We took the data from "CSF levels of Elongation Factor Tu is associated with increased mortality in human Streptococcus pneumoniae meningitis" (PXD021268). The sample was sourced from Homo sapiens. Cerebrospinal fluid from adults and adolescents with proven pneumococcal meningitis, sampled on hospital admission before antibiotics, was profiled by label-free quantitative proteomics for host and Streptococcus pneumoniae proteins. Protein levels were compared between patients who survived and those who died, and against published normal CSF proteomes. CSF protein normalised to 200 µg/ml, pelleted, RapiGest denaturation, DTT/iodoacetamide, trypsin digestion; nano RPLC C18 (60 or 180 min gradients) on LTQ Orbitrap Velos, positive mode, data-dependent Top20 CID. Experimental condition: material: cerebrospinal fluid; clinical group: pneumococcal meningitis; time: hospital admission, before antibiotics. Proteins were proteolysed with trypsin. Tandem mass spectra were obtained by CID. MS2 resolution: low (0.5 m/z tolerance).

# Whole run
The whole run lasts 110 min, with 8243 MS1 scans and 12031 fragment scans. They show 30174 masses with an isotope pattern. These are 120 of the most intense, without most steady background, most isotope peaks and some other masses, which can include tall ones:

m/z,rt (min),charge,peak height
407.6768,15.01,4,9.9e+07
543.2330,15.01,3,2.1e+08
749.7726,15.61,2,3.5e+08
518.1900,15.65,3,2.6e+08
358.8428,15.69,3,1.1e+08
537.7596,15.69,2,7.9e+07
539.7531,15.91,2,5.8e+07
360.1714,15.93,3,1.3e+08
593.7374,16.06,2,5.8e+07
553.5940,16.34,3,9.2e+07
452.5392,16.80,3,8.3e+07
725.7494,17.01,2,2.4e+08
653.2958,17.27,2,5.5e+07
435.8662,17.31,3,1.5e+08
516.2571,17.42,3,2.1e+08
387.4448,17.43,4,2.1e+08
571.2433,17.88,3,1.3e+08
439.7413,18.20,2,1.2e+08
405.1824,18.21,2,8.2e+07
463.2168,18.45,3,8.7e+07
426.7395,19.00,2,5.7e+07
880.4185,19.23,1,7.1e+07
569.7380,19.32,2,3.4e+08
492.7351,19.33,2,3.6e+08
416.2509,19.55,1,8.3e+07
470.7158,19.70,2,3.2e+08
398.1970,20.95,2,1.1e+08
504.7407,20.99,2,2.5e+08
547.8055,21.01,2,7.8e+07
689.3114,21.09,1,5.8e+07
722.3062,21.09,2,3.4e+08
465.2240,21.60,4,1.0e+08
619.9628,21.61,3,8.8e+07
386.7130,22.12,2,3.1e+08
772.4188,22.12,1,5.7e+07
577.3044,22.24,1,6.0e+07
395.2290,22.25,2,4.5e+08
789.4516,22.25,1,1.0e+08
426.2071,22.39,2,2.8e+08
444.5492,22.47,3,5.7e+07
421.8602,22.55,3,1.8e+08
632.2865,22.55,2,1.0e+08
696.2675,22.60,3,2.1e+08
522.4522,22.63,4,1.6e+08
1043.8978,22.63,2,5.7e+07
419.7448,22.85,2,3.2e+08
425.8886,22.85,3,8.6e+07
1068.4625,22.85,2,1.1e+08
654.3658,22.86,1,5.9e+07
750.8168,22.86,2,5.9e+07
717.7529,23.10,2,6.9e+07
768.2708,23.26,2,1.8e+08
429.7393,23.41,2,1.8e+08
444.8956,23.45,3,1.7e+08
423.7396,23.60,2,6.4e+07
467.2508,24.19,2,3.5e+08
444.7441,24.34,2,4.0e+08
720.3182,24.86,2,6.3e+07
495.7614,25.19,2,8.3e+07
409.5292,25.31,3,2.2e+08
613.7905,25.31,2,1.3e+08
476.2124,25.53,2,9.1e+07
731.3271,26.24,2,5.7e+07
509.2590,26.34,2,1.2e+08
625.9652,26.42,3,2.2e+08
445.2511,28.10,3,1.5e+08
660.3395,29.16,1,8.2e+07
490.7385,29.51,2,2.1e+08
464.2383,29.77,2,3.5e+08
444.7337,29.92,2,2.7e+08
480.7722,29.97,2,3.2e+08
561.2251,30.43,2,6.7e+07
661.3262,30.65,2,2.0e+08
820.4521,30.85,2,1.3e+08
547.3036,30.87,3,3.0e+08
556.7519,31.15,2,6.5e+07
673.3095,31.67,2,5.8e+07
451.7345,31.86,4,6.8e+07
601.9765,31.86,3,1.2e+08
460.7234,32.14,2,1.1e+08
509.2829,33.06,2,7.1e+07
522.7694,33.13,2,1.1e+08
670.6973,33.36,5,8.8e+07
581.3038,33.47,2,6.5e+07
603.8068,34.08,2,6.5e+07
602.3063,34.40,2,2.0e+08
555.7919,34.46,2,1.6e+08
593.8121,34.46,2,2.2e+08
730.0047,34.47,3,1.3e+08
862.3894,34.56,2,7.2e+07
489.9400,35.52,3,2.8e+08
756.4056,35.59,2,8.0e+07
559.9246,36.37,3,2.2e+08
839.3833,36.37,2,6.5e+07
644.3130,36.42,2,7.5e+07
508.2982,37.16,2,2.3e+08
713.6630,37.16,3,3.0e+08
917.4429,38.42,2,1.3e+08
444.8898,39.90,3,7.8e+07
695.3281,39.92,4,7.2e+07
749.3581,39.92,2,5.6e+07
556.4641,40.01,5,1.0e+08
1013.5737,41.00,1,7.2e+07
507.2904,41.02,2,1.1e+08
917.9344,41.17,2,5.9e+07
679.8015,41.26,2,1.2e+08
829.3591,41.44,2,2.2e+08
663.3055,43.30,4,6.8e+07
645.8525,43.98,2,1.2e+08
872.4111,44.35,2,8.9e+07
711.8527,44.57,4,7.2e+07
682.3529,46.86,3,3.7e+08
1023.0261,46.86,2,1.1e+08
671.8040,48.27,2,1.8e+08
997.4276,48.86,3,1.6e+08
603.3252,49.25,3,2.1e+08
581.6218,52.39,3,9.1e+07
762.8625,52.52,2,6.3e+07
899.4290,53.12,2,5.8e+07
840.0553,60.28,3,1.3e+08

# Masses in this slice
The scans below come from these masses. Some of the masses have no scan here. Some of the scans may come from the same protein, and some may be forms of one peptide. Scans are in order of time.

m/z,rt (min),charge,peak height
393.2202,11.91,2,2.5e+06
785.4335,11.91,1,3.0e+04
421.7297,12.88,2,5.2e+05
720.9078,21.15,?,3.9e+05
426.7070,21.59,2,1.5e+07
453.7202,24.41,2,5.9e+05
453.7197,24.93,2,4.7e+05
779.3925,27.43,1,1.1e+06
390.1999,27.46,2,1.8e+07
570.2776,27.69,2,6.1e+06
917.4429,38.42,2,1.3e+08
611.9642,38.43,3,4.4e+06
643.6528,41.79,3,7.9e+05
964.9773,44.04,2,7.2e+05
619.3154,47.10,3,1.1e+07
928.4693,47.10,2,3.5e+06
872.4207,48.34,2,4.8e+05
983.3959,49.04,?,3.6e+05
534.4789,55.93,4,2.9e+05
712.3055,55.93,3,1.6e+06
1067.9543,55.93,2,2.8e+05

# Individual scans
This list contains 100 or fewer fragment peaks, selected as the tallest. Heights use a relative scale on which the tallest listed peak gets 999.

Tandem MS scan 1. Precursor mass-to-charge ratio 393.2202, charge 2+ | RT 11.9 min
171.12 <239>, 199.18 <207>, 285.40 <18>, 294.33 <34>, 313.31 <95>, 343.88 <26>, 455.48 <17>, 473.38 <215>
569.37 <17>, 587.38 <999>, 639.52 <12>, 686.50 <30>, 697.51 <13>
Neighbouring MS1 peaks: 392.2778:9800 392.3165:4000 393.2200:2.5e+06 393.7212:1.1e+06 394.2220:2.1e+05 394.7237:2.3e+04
Candidate: VVNPTQK, firm
Protein: Alpha-1-antitrypsin (SERPINA1, P01009) (or a close relative)
Assignments:
- y4, 473.38
- y5, 587.38
- y5++, 294.33
- y6, 686.50
- y6++, 343.88
- b2, 199.18
- b3, 313.31
- b6, 639.52
- y5-H2O, 569.37
- a2, 171.12

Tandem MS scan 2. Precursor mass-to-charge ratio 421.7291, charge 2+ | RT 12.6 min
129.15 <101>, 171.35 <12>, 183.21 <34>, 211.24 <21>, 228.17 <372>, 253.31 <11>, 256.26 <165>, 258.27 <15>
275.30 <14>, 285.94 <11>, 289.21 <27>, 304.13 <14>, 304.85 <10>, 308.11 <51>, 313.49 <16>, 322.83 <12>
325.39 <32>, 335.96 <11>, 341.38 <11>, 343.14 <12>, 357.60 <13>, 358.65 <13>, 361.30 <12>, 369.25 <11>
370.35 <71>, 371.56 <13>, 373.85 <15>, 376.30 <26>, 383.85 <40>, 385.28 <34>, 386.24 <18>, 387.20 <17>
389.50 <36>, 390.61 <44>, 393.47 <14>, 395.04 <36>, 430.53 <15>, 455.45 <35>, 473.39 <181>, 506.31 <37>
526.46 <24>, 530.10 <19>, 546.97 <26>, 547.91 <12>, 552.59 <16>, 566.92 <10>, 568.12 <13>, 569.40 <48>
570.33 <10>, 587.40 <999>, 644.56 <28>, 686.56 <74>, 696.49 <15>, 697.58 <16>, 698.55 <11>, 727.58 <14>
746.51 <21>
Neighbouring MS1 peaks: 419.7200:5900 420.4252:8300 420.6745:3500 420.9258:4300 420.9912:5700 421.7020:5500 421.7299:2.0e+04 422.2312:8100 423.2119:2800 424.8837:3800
Compared with scan 1, the neutral mass is about 57.02 Da heavier. Recurring here: that scan's y4, y5 and y6. Shifted by that mass: scan 1's b2 to 256.26, b3 to 370.35.
Candidate: [+57.0215]-VVNPTQK, fair
Protein: Alpha-1-antitrypsin (SERPINA1, P01009) (or a close relative), if the peptide is right
Assignments:
- y3, 376.30
- y4, 473.39
- y5, 587.40
- y6, 686.56
- b2, 256.26
- b3, 370.35
- y4-H2O, 455.45
- y5-H2O, 569.40
- a2, 228.17
- a1 or y1-H2O, 129.15

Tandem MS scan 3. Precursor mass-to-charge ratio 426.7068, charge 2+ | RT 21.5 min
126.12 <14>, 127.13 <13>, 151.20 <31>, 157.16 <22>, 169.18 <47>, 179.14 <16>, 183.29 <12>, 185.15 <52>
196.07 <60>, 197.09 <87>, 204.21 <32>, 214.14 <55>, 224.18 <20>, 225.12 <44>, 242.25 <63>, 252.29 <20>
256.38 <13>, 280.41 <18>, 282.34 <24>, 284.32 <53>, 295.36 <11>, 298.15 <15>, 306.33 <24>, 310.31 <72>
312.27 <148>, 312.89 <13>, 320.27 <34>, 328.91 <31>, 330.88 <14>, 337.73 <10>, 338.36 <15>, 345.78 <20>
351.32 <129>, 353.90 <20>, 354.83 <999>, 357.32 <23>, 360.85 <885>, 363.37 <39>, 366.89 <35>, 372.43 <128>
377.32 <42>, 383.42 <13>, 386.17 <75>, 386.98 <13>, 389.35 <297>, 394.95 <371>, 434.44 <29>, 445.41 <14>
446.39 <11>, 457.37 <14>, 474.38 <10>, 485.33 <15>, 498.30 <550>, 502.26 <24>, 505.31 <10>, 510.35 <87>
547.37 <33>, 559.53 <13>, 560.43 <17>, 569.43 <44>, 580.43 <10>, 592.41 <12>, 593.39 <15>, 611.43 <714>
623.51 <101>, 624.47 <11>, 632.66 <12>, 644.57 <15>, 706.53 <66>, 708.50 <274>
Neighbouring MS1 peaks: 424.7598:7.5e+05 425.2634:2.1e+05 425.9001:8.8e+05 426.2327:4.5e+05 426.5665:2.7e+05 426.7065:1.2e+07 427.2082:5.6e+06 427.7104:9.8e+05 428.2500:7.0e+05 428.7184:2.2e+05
Candidate: [+57.0215]-SPLFM[+15.9949]GK, tentative
Protein: Alpha-1-antitrypsin (SERPINA1, P01009), if the peptide is right
Assignments:
- y2, 204.21
- y3, 351.32
- y4, 498.30
- y5, 611.43
- y5++, 306.33
- y6, 708.50
- y6++, 354.83
- b2, 242.25
- b4, 502.26
- b6, 706.53
- b2-H2O, 224.18
- a2, 214.14

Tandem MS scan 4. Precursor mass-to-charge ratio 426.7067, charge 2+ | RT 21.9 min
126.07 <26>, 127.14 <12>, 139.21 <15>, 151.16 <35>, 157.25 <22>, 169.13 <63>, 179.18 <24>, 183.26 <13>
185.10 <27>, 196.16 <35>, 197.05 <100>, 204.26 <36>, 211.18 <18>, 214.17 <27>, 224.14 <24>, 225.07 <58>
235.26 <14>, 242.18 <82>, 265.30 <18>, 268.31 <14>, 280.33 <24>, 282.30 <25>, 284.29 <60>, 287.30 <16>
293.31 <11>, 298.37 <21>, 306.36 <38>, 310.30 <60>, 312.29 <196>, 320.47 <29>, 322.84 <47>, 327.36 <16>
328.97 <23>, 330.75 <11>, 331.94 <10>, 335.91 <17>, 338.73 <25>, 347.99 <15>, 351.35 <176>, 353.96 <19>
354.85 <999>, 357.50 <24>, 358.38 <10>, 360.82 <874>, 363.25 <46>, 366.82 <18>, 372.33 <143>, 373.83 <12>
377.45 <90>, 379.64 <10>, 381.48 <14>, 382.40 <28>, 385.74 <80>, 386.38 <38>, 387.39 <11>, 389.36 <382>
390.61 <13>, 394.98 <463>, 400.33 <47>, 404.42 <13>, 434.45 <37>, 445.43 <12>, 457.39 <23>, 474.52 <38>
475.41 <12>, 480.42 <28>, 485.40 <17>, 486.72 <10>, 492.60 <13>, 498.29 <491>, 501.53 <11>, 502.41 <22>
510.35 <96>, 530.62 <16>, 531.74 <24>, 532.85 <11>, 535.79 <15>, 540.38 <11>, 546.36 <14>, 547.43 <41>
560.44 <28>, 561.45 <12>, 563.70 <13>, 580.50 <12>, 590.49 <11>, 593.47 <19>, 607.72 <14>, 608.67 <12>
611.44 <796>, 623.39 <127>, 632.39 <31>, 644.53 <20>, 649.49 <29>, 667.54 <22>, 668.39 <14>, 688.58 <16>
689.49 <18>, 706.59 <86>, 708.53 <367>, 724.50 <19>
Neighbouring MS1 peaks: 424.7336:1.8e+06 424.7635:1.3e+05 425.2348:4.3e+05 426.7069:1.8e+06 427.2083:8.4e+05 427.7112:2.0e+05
Candidate: [+57.0215]-SPLFM[+15.9949]GK, fair
Protein: Alpha-1-antitrypsin (SERPINA1, P01009), if the peptide is right
Assignments:
- y2, 204.26
- y3, 351.35
- y4, 498.29
- y5, 611.44
- y6, 708.53
- y6++, 354.85
- b2, 242.18
- b4, 502.41
- b5, 649.49
- b6, 706.59
- b2-H2O, 224.14
- a2, 214.17

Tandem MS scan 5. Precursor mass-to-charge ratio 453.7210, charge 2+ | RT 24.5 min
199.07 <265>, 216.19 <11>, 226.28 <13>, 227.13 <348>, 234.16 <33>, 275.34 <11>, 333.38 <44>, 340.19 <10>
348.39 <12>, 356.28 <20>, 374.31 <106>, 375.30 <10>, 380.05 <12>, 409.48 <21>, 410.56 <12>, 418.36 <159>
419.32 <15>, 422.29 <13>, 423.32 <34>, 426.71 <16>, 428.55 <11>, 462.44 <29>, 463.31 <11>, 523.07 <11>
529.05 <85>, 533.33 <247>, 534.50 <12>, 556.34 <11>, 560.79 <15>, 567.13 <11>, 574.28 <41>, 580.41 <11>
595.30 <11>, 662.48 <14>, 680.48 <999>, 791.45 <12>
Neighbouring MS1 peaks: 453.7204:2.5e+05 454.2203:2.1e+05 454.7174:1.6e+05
Candidate: LLM[+15.9949]AEE[+57.0215]K, speculative; alternatively LIM[+15.9949]AEE[+57.0215]K, speculative
Protein: Coiled-coil domain-containing protein 50 (CCDC50, Q8IVM0) (or a close relative), if the peptide is right
Assignments, taking the likeliest candidate:
- y2, 333.38
- y3, 462.44
- y4, 533.33
- y5, 680.48
- b2, 227.13
- b3, 374.31
- b5, 574.28
- b3-H2O, 356.28
- a2, 199.07
- b3 iso1, 375.30
- y3 iso1, 463.31
- y4 iso1, 534.50

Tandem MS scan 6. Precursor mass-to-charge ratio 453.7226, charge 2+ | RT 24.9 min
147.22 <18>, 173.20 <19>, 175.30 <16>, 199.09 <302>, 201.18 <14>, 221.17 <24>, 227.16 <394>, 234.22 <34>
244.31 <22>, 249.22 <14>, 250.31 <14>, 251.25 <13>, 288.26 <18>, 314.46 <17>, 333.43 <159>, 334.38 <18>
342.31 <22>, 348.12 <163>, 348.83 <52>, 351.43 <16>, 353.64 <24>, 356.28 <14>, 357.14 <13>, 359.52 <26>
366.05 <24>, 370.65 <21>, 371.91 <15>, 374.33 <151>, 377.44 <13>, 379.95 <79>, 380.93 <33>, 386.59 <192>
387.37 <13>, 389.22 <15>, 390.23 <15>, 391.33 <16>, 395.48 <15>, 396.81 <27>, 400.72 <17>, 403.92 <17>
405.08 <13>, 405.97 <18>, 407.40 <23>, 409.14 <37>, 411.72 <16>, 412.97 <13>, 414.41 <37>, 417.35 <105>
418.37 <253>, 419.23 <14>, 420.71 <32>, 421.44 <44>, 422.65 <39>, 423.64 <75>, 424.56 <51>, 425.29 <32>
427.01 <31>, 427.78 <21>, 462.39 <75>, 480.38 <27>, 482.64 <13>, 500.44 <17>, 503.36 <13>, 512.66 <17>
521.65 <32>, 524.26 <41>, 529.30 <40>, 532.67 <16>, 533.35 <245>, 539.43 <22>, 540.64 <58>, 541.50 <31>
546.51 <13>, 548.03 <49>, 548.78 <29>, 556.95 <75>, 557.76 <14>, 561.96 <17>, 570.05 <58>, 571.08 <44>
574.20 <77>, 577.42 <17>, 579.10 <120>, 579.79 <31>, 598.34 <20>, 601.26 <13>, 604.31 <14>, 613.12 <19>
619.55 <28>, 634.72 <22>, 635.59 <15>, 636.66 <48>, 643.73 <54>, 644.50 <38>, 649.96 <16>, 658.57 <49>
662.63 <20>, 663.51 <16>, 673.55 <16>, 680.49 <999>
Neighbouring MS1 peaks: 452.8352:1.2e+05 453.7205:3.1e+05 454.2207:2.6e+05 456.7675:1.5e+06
Candidate: LLM[+15.9949]AEE[+57.0215]K, tentative; alternatively LIM[+15.9949]AEE[+57.0215]K, tentative
Protein: Coiled-coil domain-containing protein 50 (CCDC50, Q8IVM0) (or a close relative)
Assignments, taking the likeliest candidate:
- y2, 333.43
- y3, 462.39
- y4, 533.35
- y5, 680.49
- b2, 227.16
- b3, 374.33
- a2, 199.09
- a4, 417.35

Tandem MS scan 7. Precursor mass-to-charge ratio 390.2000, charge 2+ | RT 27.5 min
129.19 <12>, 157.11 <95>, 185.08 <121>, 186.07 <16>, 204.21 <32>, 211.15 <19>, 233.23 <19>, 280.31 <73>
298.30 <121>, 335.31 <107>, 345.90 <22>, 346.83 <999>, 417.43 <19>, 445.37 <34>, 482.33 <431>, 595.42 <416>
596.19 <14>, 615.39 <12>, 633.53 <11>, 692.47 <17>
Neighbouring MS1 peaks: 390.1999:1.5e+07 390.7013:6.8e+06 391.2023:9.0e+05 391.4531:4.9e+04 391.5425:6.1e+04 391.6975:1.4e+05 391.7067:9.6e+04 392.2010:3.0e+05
Candidate: SPLFMGK, firm
Protein: Alpha-1-antitrypsin (SERPINA1, P01009)
Assignments:
- y2, 204.21
- y3, 335.31
- y4, 482.33
- y5, 595.42
- y6++, 346.83
- b2, 185.08
- b3, 298.30
- b4, 445.37
- y1-H2O, 129.19
- b3-H2O, 280.31
- b6-H2O, 615.39
- a2, 157.11

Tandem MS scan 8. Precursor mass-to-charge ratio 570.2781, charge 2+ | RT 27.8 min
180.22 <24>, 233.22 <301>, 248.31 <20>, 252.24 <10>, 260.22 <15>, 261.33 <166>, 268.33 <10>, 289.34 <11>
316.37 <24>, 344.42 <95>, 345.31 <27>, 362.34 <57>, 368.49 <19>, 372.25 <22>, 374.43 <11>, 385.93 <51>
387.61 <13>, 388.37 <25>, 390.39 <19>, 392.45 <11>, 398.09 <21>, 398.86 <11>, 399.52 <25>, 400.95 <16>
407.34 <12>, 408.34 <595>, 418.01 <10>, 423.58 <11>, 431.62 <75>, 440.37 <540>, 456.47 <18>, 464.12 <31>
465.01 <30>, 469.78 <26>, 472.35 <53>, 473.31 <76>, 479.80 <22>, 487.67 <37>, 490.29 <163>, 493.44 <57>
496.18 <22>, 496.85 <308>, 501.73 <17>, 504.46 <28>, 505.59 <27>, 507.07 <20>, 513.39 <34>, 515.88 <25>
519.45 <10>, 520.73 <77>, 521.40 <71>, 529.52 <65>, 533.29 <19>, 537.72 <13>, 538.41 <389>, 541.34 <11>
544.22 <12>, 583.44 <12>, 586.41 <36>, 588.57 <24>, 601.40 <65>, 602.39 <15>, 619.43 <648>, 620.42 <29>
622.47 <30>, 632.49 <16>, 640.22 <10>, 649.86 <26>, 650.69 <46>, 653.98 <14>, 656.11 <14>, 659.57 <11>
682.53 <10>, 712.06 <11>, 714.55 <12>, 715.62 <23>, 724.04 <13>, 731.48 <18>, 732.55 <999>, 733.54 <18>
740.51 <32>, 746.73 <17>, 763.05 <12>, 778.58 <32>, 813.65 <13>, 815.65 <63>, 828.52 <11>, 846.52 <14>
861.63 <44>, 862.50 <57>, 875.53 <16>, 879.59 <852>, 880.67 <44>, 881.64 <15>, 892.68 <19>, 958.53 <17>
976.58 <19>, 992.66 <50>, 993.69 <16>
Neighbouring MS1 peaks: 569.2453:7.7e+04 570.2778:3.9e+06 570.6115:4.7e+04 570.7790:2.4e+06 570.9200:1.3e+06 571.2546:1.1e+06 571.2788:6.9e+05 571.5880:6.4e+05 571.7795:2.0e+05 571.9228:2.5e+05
Candidate: FLM[+15.9949]IEQNTK, firm
Protein: Alpha-1-antitrypsin (SERPINA1, P01009)
Assignments:
- y3, 362.34
- y4, 490.29
- y5, 619.43
- y6, 732.55
- y7, 879.59
- y7++, 440.37
- y8, 992.66
- y8++, 496.85
- b2, 261.33
- b3, 408.34
- b4, 521.40
- b6, 778.58
- y3-H2O, 344.42
- y4-H2O, 472.35
- y4-NH3, 473.31
- y5-H2O, 601.40
- y7-H2O, 861.63
- y7-NH3, 862.50
- a2, 233.22
- a4, 493.44
- a5, 622.47
- y5 iso1, 620.42
- y6 iso1, 733.54
- y7 iso1, 880.67

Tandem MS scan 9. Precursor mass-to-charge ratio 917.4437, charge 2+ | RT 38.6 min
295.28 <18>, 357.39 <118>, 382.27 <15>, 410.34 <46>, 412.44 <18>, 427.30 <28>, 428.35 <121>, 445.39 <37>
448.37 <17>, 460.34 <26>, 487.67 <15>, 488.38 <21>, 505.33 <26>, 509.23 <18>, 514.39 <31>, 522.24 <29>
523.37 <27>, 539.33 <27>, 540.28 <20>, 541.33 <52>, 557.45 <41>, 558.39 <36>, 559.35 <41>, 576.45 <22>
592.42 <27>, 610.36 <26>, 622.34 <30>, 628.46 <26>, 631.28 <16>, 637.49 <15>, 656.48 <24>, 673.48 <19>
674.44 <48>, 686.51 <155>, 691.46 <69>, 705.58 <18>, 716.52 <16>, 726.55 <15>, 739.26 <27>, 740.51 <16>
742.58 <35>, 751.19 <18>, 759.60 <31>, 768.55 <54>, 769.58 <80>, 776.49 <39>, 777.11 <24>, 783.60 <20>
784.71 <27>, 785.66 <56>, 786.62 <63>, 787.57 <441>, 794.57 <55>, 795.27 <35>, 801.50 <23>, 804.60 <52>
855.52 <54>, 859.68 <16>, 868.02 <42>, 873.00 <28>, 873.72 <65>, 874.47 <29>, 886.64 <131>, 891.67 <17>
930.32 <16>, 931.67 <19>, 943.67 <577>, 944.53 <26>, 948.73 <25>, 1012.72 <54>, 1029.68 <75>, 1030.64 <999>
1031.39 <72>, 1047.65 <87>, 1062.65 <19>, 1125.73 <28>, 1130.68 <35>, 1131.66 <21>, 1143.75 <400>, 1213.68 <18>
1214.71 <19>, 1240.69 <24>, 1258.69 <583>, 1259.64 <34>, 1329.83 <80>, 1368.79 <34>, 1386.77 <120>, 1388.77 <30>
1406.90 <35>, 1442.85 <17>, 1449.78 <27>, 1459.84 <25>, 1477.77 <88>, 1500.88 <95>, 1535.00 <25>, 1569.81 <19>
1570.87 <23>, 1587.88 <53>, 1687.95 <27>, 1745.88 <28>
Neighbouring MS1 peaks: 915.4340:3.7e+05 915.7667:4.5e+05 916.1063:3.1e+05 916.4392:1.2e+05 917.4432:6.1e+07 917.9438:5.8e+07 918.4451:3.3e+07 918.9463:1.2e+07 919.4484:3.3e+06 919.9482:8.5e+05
Candidate: VFSNGADLSGVTEEAPLK, firm
Protein: Alpha-1-antitrypsin (SERPINA1, P01009)
Assignments:
- y3, 357.39
- y4, 428.35
- y5, 557.45
- y6, 686.51
- y7, 787.57
- y8, 886.64
- y9, 943.67
- y10, 1030.64
- y11, 1143.75
- y12, 1258.69
- y13, 1329.83
- y14, 1386.77
- y15, 1500.88
- y16, 1587.88
- y16++, 794.57
- y17++, 868.02
- b4, 448.37
- b5, 505.33
- b6, 576.45
- b7, 691.46
- b8, 804.60
- b11, 1047.65
- b14, 1406.90
- b15, 1477.77
- b17, 1687.95
- y4-H2O, 410.34
- y7-H2O, 769.58
- y10-H2O, 1012.72
- y11-H2O, 1125.73
- y12-H2O, 1240.69
- y14-H2O, 1368.79
- y16-NH3, 1570.87
- b5-NH3, 488.38
- b6-NH3, 559.35
- b7-NH3, 674.44
- b8-H2O, 786.62
- b9-NH3, 874.47
- b11-H2O, 1029.68
- b12-H2O, 1130.68
- b14-H2O, 1388.77
- b15-H2O, 1459.84
- a8, 776.49
- a15, 1449.78
- y9 iso1, 944.53

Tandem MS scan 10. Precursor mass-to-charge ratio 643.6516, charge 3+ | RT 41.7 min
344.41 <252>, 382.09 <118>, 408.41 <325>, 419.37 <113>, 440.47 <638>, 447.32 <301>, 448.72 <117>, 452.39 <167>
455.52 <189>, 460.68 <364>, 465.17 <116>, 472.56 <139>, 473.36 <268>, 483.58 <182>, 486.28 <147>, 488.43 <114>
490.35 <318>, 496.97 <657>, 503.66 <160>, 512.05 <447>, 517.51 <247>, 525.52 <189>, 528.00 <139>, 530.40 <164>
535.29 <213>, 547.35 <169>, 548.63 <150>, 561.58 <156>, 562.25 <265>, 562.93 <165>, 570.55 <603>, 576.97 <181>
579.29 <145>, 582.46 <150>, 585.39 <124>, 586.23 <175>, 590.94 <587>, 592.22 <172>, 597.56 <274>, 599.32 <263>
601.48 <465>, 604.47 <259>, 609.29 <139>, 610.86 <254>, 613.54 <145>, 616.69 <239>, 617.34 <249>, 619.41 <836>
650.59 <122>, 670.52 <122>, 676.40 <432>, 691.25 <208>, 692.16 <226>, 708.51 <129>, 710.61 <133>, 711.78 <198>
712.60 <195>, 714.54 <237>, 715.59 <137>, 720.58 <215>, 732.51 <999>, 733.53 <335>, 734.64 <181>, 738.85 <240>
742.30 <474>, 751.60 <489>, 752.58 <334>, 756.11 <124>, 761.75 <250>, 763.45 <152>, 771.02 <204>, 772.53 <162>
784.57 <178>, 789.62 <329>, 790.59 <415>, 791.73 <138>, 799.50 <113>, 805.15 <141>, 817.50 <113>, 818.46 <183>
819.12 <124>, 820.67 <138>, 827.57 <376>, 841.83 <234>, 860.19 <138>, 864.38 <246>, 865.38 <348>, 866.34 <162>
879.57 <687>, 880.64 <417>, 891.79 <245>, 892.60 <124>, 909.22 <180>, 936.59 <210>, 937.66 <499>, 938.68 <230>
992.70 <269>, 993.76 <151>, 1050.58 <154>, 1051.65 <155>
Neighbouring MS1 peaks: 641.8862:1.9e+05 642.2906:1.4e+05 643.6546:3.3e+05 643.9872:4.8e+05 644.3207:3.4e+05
Relative to scan 8, the neutral mass is about 789.39 Da heavier. Shared peaks include scan 8's y4, y5, y6, y7, y7++, y8 and y8++.
Candidate: [+57.0215]-FNKPFVFLM[+15.9949]IEQNTK, fair; alternatively FNK[+57.0215]PFVFLM[+15.9949]IEQNTK, speculative
Protein: Alpha-1-antitrypsin (SERPINA1, P01009), if the peptide is right
Assignments, taking the likeliest candidate:
- y4, 490.35
- y5, 619.41
- y6, 732.51
- y7, 879.57
- y7++, 440.47
- y8, 992.70
- y8++, 496.97
- y9++, 570.55
- y12++, 742.30
- b3, 447.32
- b6, 790.59
- b7, 937.66
- b11++, 720.58
- b12++, 784.57
- b13++, 841.83
- y4-NH3, 473.36
- b6-H2O, 772.53
- a3, 419.37
- y6 iso1, 733.53
- b6 iso1, 791.73
- y7 iso1, 880.64
- b7 iso1, 938.68
- y8 iso1, 993.76

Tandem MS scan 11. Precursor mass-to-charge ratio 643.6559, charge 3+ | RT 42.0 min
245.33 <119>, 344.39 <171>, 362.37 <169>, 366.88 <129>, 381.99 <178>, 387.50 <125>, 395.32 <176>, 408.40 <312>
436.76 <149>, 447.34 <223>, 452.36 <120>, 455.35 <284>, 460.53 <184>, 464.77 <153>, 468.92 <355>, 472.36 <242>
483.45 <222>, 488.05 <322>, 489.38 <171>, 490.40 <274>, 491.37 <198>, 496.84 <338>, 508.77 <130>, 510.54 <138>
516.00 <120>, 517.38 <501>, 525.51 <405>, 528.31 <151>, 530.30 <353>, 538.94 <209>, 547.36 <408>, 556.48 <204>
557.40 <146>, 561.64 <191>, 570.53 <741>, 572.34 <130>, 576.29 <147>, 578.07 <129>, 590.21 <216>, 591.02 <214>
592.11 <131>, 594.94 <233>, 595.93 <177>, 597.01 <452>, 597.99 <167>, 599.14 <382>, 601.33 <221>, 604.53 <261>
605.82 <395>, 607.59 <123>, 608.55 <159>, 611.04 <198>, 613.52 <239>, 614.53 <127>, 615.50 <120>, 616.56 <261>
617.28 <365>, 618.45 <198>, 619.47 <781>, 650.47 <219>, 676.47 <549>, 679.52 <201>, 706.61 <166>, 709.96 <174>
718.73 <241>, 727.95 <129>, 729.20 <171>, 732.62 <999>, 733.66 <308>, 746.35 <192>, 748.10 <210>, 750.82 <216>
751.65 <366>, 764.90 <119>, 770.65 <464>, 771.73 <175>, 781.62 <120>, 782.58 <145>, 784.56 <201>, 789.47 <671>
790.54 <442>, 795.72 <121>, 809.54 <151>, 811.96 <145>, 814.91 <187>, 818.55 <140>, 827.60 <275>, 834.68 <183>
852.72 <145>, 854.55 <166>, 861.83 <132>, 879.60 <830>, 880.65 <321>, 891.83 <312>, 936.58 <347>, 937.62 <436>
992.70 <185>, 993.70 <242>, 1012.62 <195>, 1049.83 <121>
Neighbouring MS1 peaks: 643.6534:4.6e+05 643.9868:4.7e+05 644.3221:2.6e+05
Relative to scan 8, this peptide measures about 789.40 Da heavier. Shared peaks include that scan's y3, y4, y5, y6, y7, y8 and y8++.
Candidate: [+57.0215]-FNKPFVFLM[+15.9949]IEQNTK, tentative; alternatively FNK[+57.0215]PFVFLM[+15.9949]IEQNTK, speculative
Protein: Alpha-1-antitrypsin (SERPINA1, P01009), if the peptide is right
Assignments, taking the likeliest candidate:
- y3, 362.37
- y4, 490.40
- y5, 619.47
- y6, 732.62
- y7, 879.60
- y8, 992.70
- y8++, 496.84
- y9++, 570.53
- b3, 447.34
- b7, 937.62
- b12++, 784.56
- y4-H2O, 472.36
- y6 iso1, 733.66
- y7 iso1, 880.65

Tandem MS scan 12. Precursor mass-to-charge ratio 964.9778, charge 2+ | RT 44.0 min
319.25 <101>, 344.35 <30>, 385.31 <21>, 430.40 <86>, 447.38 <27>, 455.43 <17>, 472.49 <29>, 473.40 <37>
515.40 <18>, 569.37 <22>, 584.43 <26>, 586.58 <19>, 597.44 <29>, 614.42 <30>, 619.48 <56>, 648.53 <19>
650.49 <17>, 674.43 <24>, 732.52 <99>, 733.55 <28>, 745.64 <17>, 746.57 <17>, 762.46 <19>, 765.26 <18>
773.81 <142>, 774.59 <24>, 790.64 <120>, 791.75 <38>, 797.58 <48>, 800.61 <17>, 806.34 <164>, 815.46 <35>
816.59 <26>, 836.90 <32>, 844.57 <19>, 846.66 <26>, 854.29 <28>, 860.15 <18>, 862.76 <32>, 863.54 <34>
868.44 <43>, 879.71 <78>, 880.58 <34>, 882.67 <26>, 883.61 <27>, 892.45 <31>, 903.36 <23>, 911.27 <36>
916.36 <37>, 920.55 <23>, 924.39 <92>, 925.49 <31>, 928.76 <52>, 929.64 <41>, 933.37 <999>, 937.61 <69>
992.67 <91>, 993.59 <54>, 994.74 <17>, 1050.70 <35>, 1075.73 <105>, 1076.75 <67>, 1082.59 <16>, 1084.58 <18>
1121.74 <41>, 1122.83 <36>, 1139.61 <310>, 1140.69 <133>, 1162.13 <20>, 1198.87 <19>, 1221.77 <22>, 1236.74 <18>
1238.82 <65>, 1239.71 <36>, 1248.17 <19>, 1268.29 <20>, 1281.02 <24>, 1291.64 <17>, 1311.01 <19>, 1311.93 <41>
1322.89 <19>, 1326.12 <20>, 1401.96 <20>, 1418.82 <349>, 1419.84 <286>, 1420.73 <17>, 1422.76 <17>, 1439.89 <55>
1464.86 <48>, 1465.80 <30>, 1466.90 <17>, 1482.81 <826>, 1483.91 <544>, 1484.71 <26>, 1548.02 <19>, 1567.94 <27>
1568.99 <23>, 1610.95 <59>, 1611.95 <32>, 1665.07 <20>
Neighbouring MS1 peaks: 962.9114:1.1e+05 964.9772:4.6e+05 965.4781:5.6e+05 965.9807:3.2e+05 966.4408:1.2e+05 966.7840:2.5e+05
Compared with scan 8, the neutral mass is about 789.40 Da heavier. Shared peaks include scan 8's y5, y6 and y8. Shifted by that mass: scan 8's b2 to 1050.70 (b8 here), b6 to 1567.94 (b12 here).
Candidate: [+57.0215]-FNKPFVFLM[+15.9949]IEQNTK, fair
Protein: Alpha-1-antitrypsin (SERPINA1, P01009), if the peptide is right
Assignments:
- y5, 619.48
- y6, 732.52
- y8, 992.67
- y9, 1139.61
- y10, 1238.82
- y12, 1482.81
- y13, 1610.95
- y13++, 806.34
- b2, 319.25
- b3, 447.38
- b6, 790.64
- b7, 937.61
- b8, 1050.70
- b11, 1439.89
- b12, 1567.94
- y3-H2O, 344.35
- y4-NH3, 473.40
- y9-H2O, 1121.74
- y10-NH3, 1221.77
- y12-H2O, 1464.86
- b3-NH3, 430.40
- b5-NH3, 674.43
- b7-NH3, 920.55
- y6 iso1, 733.55
- b6 iso1, 791.75
- y8 iso1, 993.59
- y9-H2O iso1, 1122.83
- y9 iso1, 1140.69
- y10 iso1, 1239.71
- y12 iso1, 1483.91
- b12 iso1, 1568.99
- y13 iso1, 1611.95

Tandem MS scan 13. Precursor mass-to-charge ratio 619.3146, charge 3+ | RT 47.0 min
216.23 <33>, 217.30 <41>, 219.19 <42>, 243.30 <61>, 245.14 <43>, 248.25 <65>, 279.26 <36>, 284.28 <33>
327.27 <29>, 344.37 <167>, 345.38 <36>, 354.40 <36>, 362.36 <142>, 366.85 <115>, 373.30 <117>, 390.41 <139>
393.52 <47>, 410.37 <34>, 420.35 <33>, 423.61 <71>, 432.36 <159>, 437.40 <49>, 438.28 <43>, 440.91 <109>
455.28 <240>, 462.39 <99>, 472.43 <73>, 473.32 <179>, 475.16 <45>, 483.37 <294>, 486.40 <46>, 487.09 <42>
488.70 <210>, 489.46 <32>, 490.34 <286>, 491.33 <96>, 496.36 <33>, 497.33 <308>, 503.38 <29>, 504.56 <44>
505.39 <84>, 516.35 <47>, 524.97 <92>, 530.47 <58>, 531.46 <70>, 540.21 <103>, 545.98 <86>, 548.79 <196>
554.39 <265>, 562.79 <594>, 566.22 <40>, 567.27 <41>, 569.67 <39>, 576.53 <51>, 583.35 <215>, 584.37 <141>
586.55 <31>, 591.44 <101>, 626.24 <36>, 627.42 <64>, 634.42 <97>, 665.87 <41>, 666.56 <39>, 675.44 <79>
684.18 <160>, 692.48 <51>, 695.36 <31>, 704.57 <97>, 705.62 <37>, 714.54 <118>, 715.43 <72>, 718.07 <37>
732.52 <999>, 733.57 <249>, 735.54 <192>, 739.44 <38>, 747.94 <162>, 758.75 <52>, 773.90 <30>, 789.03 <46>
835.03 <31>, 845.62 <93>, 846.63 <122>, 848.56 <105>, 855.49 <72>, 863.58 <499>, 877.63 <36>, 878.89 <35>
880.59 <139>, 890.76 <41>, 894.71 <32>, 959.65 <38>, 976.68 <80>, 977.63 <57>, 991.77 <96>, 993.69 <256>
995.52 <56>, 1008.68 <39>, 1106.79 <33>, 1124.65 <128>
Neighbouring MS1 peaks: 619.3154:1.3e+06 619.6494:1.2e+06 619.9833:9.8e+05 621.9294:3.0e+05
Compared with scan 8, this peptide measures about 716.38 Da heavier. The peaks in common include that scan's y3, y4 and y6. Moved by the same mass: that scan's b3 to 1124.65 (b9 here).
Candidate: FNKPFVFLMIEQNTK, firm
Protein: Alpha-1-antitrypsin (SERPINA1, P01009)
Assignments:
- y2, 248.25
- y3, 362.36
- y4, 490.34
- y6, 732.52
- y6++, 366.85
- y7, 863.58
- y8, 976.68
- b3, 390.41
- b5, 634.42
- b7, 880.59
- b7++, 440.91
- b8, 993.69
- b8++, 497.33
- b9, 1124.65
- b11++, 684.18
- b12++, 747.94
- y3-H2O, 344.37
- y4-NH3, 473.32
- y6-H2O, 714.54
- b3-NH3, 373.30
- b9++ or y9++, 562.79
- y4 iso1, 491.33
- y8 iso1, 977.63

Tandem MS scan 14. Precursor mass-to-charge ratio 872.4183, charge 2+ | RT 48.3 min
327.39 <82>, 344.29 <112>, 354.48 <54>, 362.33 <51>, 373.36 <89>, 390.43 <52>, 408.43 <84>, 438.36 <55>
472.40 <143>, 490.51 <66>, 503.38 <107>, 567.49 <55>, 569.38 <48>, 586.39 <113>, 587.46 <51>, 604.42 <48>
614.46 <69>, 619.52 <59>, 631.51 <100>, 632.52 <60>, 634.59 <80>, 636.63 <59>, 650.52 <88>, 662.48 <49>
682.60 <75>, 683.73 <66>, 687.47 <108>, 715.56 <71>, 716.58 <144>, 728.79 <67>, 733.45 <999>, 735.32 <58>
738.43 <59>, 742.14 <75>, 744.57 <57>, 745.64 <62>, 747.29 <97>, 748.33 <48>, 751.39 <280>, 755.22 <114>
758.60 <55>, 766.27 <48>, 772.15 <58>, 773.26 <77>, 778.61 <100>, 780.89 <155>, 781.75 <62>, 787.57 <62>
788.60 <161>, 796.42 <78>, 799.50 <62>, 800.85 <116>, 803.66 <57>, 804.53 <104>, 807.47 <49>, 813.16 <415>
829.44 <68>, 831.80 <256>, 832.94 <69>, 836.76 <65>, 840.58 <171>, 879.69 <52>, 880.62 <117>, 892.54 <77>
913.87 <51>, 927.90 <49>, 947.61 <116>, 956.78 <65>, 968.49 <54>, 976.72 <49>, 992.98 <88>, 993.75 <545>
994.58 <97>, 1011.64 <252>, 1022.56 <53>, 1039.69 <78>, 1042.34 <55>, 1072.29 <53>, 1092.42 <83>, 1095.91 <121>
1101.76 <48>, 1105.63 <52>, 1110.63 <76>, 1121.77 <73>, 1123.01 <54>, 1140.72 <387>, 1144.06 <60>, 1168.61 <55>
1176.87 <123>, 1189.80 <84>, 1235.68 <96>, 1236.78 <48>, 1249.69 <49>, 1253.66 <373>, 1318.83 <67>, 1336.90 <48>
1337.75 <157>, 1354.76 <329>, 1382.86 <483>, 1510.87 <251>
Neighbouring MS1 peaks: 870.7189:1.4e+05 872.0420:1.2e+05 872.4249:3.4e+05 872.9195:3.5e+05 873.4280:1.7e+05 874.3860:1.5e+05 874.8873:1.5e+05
Against scan 13, the neutral mass is about 112.10 Da lighter. Shared peaks include that scan's b3, b7 and b8. Moved by the same mass: scan 13's y7 to 751.39 (y6 here).
Candidate: FNKPFVFLM[+15.9949]IEQNT, firm
Protein: Alpha-1-antitrypsin (SERPINA1, P01009)
Assignments:
- y5, 604.42
- y6, 751.39
- y8, 1011.64
- y9, 1110.63
- y11, 1354.76
- b3, 390.43
- b6, 733.45
- b7, 880.62
- b8, 993.75
- b9, 1140.72
- b10, 1253.66
- b11, 1382.86
- b12, 1510.87
- b13++, 813.16
- y3-H2O, 344.29
- y5-H2O, 586.39
- y11-NH3, 1337.75
- b3-NH3, 373.36
- b6-H2O, 715.56
- b6-NH3, 716.58
- b8-NH3, 976.72
- b10-H2O, 1235.68

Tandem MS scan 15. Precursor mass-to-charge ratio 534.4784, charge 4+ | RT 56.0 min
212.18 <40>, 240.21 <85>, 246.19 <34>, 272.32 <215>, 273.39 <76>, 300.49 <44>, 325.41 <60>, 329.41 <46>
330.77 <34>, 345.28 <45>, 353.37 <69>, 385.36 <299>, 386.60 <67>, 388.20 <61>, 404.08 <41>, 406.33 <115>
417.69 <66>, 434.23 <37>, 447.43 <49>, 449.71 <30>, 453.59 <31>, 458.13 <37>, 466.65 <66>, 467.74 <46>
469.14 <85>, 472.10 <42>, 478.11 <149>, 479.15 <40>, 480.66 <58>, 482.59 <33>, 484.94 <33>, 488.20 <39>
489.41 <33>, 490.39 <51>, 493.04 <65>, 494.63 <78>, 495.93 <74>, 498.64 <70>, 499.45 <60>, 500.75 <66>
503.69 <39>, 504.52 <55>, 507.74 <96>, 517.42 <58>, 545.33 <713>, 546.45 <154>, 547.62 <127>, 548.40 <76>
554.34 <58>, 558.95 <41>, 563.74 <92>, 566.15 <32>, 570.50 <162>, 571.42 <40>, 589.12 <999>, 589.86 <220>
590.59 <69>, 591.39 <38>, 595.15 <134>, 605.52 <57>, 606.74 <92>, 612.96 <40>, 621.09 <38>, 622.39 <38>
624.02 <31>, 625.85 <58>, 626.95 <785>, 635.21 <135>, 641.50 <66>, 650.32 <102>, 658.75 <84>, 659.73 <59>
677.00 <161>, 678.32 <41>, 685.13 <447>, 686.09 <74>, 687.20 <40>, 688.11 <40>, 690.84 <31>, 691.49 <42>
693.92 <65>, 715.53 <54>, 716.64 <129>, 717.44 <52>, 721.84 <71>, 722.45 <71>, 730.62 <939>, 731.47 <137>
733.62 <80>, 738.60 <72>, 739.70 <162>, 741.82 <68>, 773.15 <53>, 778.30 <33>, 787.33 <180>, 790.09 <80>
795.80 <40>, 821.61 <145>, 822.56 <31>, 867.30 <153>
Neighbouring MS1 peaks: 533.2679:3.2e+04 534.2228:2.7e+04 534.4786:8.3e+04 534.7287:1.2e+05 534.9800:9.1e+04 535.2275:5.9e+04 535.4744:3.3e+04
Candidate: EQLGEFYEALDC[+57.0215]LC[+57.0215]IPR, carrying a sodium ion in place of a proton (+21.982 Da) at an undetermined site, good
Protein: Alpha-1-acid glycoprotein 2 (ORM2, P19652)
Assignments:
- y2, 272.32
- y3, 385.36
- y4, 545.33
- y9++, 570.50
- y10++, 635.21
- y11++, 716.64
- b12++, 739.70
- b2-H2O, 240.21
- b11-H2O++, 650.32
- b12-H2O++, 730.62
- y4 iso1, 546.45

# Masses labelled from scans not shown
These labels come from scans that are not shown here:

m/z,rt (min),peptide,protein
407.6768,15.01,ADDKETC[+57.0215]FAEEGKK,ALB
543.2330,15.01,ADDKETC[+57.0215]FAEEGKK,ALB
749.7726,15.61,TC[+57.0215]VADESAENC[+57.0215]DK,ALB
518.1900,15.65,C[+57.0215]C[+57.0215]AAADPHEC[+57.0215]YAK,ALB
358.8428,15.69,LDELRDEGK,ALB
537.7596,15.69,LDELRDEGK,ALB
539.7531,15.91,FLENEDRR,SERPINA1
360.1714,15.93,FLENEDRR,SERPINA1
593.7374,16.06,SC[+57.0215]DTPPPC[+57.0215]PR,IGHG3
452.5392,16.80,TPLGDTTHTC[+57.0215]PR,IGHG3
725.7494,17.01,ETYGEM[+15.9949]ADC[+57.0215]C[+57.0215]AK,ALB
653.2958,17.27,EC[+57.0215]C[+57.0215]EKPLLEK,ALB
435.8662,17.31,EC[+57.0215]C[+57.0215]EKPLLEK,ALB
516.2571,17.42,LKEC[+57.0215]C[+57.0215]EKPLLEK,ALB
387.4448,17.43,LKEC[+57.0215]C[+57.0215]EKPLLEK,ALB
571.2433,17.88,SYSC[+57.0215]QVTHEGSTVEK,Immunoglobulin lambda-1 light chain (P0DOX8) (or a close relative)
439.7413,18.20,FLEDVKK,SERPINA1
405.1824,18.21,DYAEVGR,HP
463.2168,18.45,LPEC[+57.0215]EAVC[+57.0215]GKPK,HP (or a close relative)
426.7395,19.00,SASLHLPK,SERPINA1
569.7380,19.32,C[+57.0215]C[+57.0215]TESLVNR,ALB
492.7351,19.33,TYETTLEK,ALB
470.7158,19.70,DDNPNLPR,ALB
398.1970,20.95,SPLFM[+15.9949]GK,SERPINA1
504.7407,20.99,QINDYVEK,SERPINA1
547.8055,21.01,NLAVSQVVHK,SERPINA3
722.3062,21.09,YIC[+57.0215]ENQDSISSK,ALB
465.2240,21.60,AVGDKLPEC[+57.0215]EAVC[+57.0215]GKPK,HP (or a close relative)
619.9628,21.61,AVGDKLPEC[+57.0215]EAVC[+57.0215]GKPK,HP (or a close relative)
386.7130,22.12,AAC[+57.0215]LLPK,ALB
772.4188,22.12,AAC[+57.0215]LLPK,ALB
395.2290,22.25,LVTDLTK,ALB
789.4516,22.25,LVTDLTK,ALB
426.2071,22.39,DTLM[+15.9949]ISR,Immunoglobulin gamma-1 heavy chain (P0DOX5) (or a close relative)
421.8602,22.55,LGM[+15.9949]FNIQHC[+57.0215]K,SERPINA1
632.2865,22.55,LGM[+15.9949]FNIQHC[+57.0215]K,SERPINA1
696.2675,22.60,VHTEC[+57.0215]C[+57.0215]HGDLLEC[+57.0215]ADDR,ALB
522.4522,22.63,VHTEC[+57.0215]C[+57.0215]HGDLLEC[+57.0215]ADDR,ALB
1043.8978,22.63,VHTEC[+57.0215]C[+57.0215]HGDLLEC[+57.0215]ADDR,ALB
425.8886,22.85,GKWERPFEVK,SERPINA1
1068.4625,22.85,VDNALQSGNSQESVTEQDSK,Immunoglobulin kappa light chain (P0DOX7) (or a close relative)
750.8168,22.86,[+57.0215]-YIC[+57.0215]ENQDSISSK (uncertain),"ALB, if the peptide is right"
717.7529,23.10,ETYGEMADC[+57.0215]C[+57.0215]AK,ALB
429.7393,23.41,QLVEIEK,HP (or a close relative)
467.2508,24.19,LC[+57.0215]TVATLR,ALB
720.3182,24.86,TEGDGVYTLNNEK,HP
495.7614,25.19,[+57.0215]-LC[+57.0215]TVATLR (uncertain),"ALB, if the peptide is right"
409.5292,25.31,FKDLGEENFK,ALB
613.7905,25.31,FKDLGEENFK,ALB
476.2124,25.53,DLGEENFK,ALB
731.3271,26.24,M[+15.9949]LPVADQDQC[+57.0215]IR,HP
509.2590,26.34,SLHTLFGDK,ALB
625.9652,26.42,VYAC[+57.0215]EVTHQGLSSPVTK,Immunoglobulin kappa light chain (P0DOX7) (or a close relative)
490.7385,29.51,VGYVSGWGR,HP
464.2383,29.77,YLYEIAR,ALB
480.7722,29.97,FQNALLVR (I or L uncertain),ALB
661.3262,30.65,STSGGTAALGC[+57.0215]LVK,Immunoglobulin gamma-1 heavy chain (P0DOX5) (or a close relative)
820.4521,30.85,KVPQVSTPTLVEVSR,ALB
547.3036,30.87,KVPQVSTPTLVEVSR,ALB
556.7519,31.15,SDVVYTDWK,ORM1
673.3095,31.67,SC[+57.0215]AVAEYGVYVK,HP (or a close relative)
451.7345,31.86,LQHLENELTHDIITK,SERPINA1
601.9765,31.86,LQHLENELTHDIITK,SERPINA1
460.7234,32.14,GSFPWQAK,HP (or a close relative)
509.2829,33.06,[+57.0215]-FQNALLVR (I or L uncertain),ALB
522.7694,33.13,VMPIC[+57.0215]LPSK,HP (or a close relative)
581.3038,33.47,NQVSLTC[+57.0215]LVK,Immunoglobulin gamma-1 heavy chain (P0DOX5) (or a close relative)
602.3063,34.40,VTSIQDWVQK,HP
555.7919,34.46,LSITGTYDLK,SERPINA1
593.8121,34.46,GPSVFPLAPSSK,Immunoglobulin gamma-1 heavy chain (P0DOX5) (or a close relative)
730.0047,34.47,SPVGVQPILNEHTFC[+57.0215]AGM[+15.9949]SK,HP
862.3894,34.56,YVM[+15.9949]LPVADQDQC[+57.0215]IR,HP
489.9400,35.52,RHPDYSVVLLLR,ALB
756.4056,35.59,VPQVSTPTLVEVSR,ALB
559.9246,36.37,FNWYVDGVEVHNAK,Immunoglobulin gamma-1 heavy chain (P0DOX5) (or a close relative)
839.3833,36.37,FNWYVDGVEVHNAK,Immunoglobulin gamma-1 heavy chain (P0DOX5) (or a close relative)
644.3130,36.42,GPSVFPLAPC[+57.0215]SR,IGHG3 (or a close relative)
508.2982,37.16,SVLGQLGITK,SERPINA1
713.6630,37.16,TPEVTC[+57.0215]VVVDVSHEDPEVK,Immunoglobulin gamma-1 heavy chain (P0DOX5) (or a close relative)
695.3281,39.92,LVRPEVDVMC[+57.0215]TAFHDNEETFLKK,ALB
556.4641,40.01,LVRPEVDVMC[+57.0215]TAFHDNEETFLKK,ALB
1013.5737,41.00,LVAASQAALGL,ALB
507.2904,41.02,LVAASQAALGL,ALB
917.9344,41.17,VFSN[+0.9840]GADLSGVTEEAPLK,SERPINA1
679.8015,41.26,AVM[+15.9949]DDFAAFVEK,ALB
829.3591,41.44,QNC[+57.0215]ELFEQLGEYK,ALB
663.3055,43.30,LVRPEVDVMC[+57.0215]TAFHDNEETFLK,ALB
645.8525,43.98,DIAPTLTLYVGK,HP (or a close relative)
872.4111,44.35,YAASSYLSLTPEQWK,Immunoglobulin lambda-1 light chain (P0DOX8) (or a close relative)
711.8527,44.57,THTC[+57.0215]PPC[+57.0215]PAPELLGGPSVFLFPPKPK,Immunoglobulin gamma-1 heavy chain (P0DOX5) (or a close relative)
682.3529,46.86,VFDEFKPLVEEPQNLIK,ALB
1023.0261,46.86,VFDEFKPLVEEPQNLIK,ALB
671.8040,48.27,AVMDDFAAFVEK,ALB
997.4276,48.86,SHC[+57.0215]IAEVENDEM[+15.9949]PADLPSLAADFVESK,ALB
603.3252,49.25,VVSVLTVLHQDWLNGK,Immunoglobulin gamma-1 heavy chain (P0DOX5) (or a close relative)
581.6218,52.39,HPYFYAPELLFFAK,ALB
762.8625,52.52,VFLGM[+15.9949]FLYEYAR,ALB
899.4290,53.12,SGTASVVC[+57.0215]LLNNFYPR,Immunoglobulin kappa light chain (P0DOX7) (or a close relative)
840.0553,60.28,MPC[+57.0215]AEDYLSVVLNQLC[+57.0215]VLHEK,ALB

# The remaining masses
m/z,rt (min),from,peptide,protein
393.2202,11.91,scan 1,VVNPTQK,SERPINA1 (or a close relative)
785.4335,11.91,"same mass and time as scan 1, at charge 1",VVNPTQK,SERPINA1 (or a close relative)
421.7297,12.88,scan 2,[+57.0215]-VVNPTQK (uncertain),"SERPINA1 (or a close relative), if the peptide is right"
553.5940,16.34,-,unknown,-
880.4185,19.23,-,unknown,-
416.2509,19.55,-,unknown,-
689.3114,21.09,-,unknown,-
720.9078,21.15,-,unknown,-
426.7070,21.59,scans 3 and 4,[+57.0215]-SPLFM[+15.9949]GK (uncertain),"SERPINA1, if the peptide is right"
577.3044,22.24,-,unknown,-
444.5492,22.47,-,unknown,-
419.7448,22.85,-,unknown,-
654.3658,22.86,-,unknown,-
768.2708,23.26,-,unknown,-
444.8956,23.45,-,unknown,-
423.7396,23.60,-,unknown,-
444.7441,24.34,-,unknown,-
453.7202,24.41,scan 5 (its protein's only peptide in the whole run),LLM[+15.9949]AEE[+57.0215]K (only a guess),"CCDC50 (or a close relative), if the peptide is right (rests on one peptide)"
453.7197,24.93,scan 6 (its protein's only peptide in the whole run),LLM[+15.9949]AEE[+57.0215]K (I or L uncertain),CCDC50 (or a close relative) (rests on one peptide)
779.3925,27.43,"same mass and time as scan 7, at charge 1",SPLFMGK,SERPINA1
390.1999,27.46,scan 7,SPLFMGK,SERPINA1
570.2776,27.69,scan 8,FLM[+15.9949]IEQNTK,SERPINA1
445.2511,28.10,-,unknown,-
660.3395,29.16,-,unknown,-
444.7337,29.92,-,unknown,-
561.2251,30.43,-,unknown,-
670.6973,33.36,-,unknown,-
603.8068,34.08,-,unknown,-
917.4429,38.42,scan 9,VFSNGADLSGVTEEAPLK,SERPINA1
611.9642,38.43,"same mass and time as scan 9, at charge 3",VFSNGADLSGVTEEAPLK,SERPINA1
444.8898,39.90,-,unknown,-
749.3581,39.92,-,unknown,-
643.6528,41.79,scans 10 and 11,[+57.0215]-FNKPFVFLM[+15.9949]IEQNTK (uncertain),"SERPINA1, if the peptide is right"
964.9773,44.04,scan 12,[+57.0215]-FNKPFVFLM[+15.9949]IEQNTK (uncertain),"SERPINA1, if the peptide is right"
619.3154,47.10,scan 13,FNKPFVFLMIEQNTK,SERPINA1
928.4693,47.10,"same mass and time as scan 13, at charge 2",FNKPFVFLMIEQNTK,SERPINA1
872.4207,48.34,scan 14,FNKPFVFLM[+15.9949]IEQNT,SERPINA1
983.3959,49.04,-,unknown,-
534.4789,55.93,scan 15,"EQLGEFYEALDC[+57.0215]LC[+57.0215]IPR and a sodium ion in place of a proton (+21.982 Da), position not fixed by the fragments",ORM2
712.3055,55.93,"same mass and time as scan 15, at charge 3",EQLGEFYEALDC[+57.0215]LC[+57.0215]IPR with a sodium ion in place of a proton (+21.982 Da) (unlocalised),ORM2
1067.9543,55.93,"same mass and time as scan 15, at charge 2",EQLGEFYEALDC[+57.0215]LC[+57.0215]IPR + a sodium ion in place of a proton (+21.982 Da) (site open),ORM2

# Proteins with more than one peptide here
- Scans 1, 7, 8, 9, 13 and 14: 6 peptides of Alpha-1-antitrypsin (SERPINA1, P01009). These scans cover residues 335-352 and 390-418 of its 418 residues. 1 of the peptides could also come from a close relative. Scans 2, 3, 4, 10, 11 and 12 may belong here too.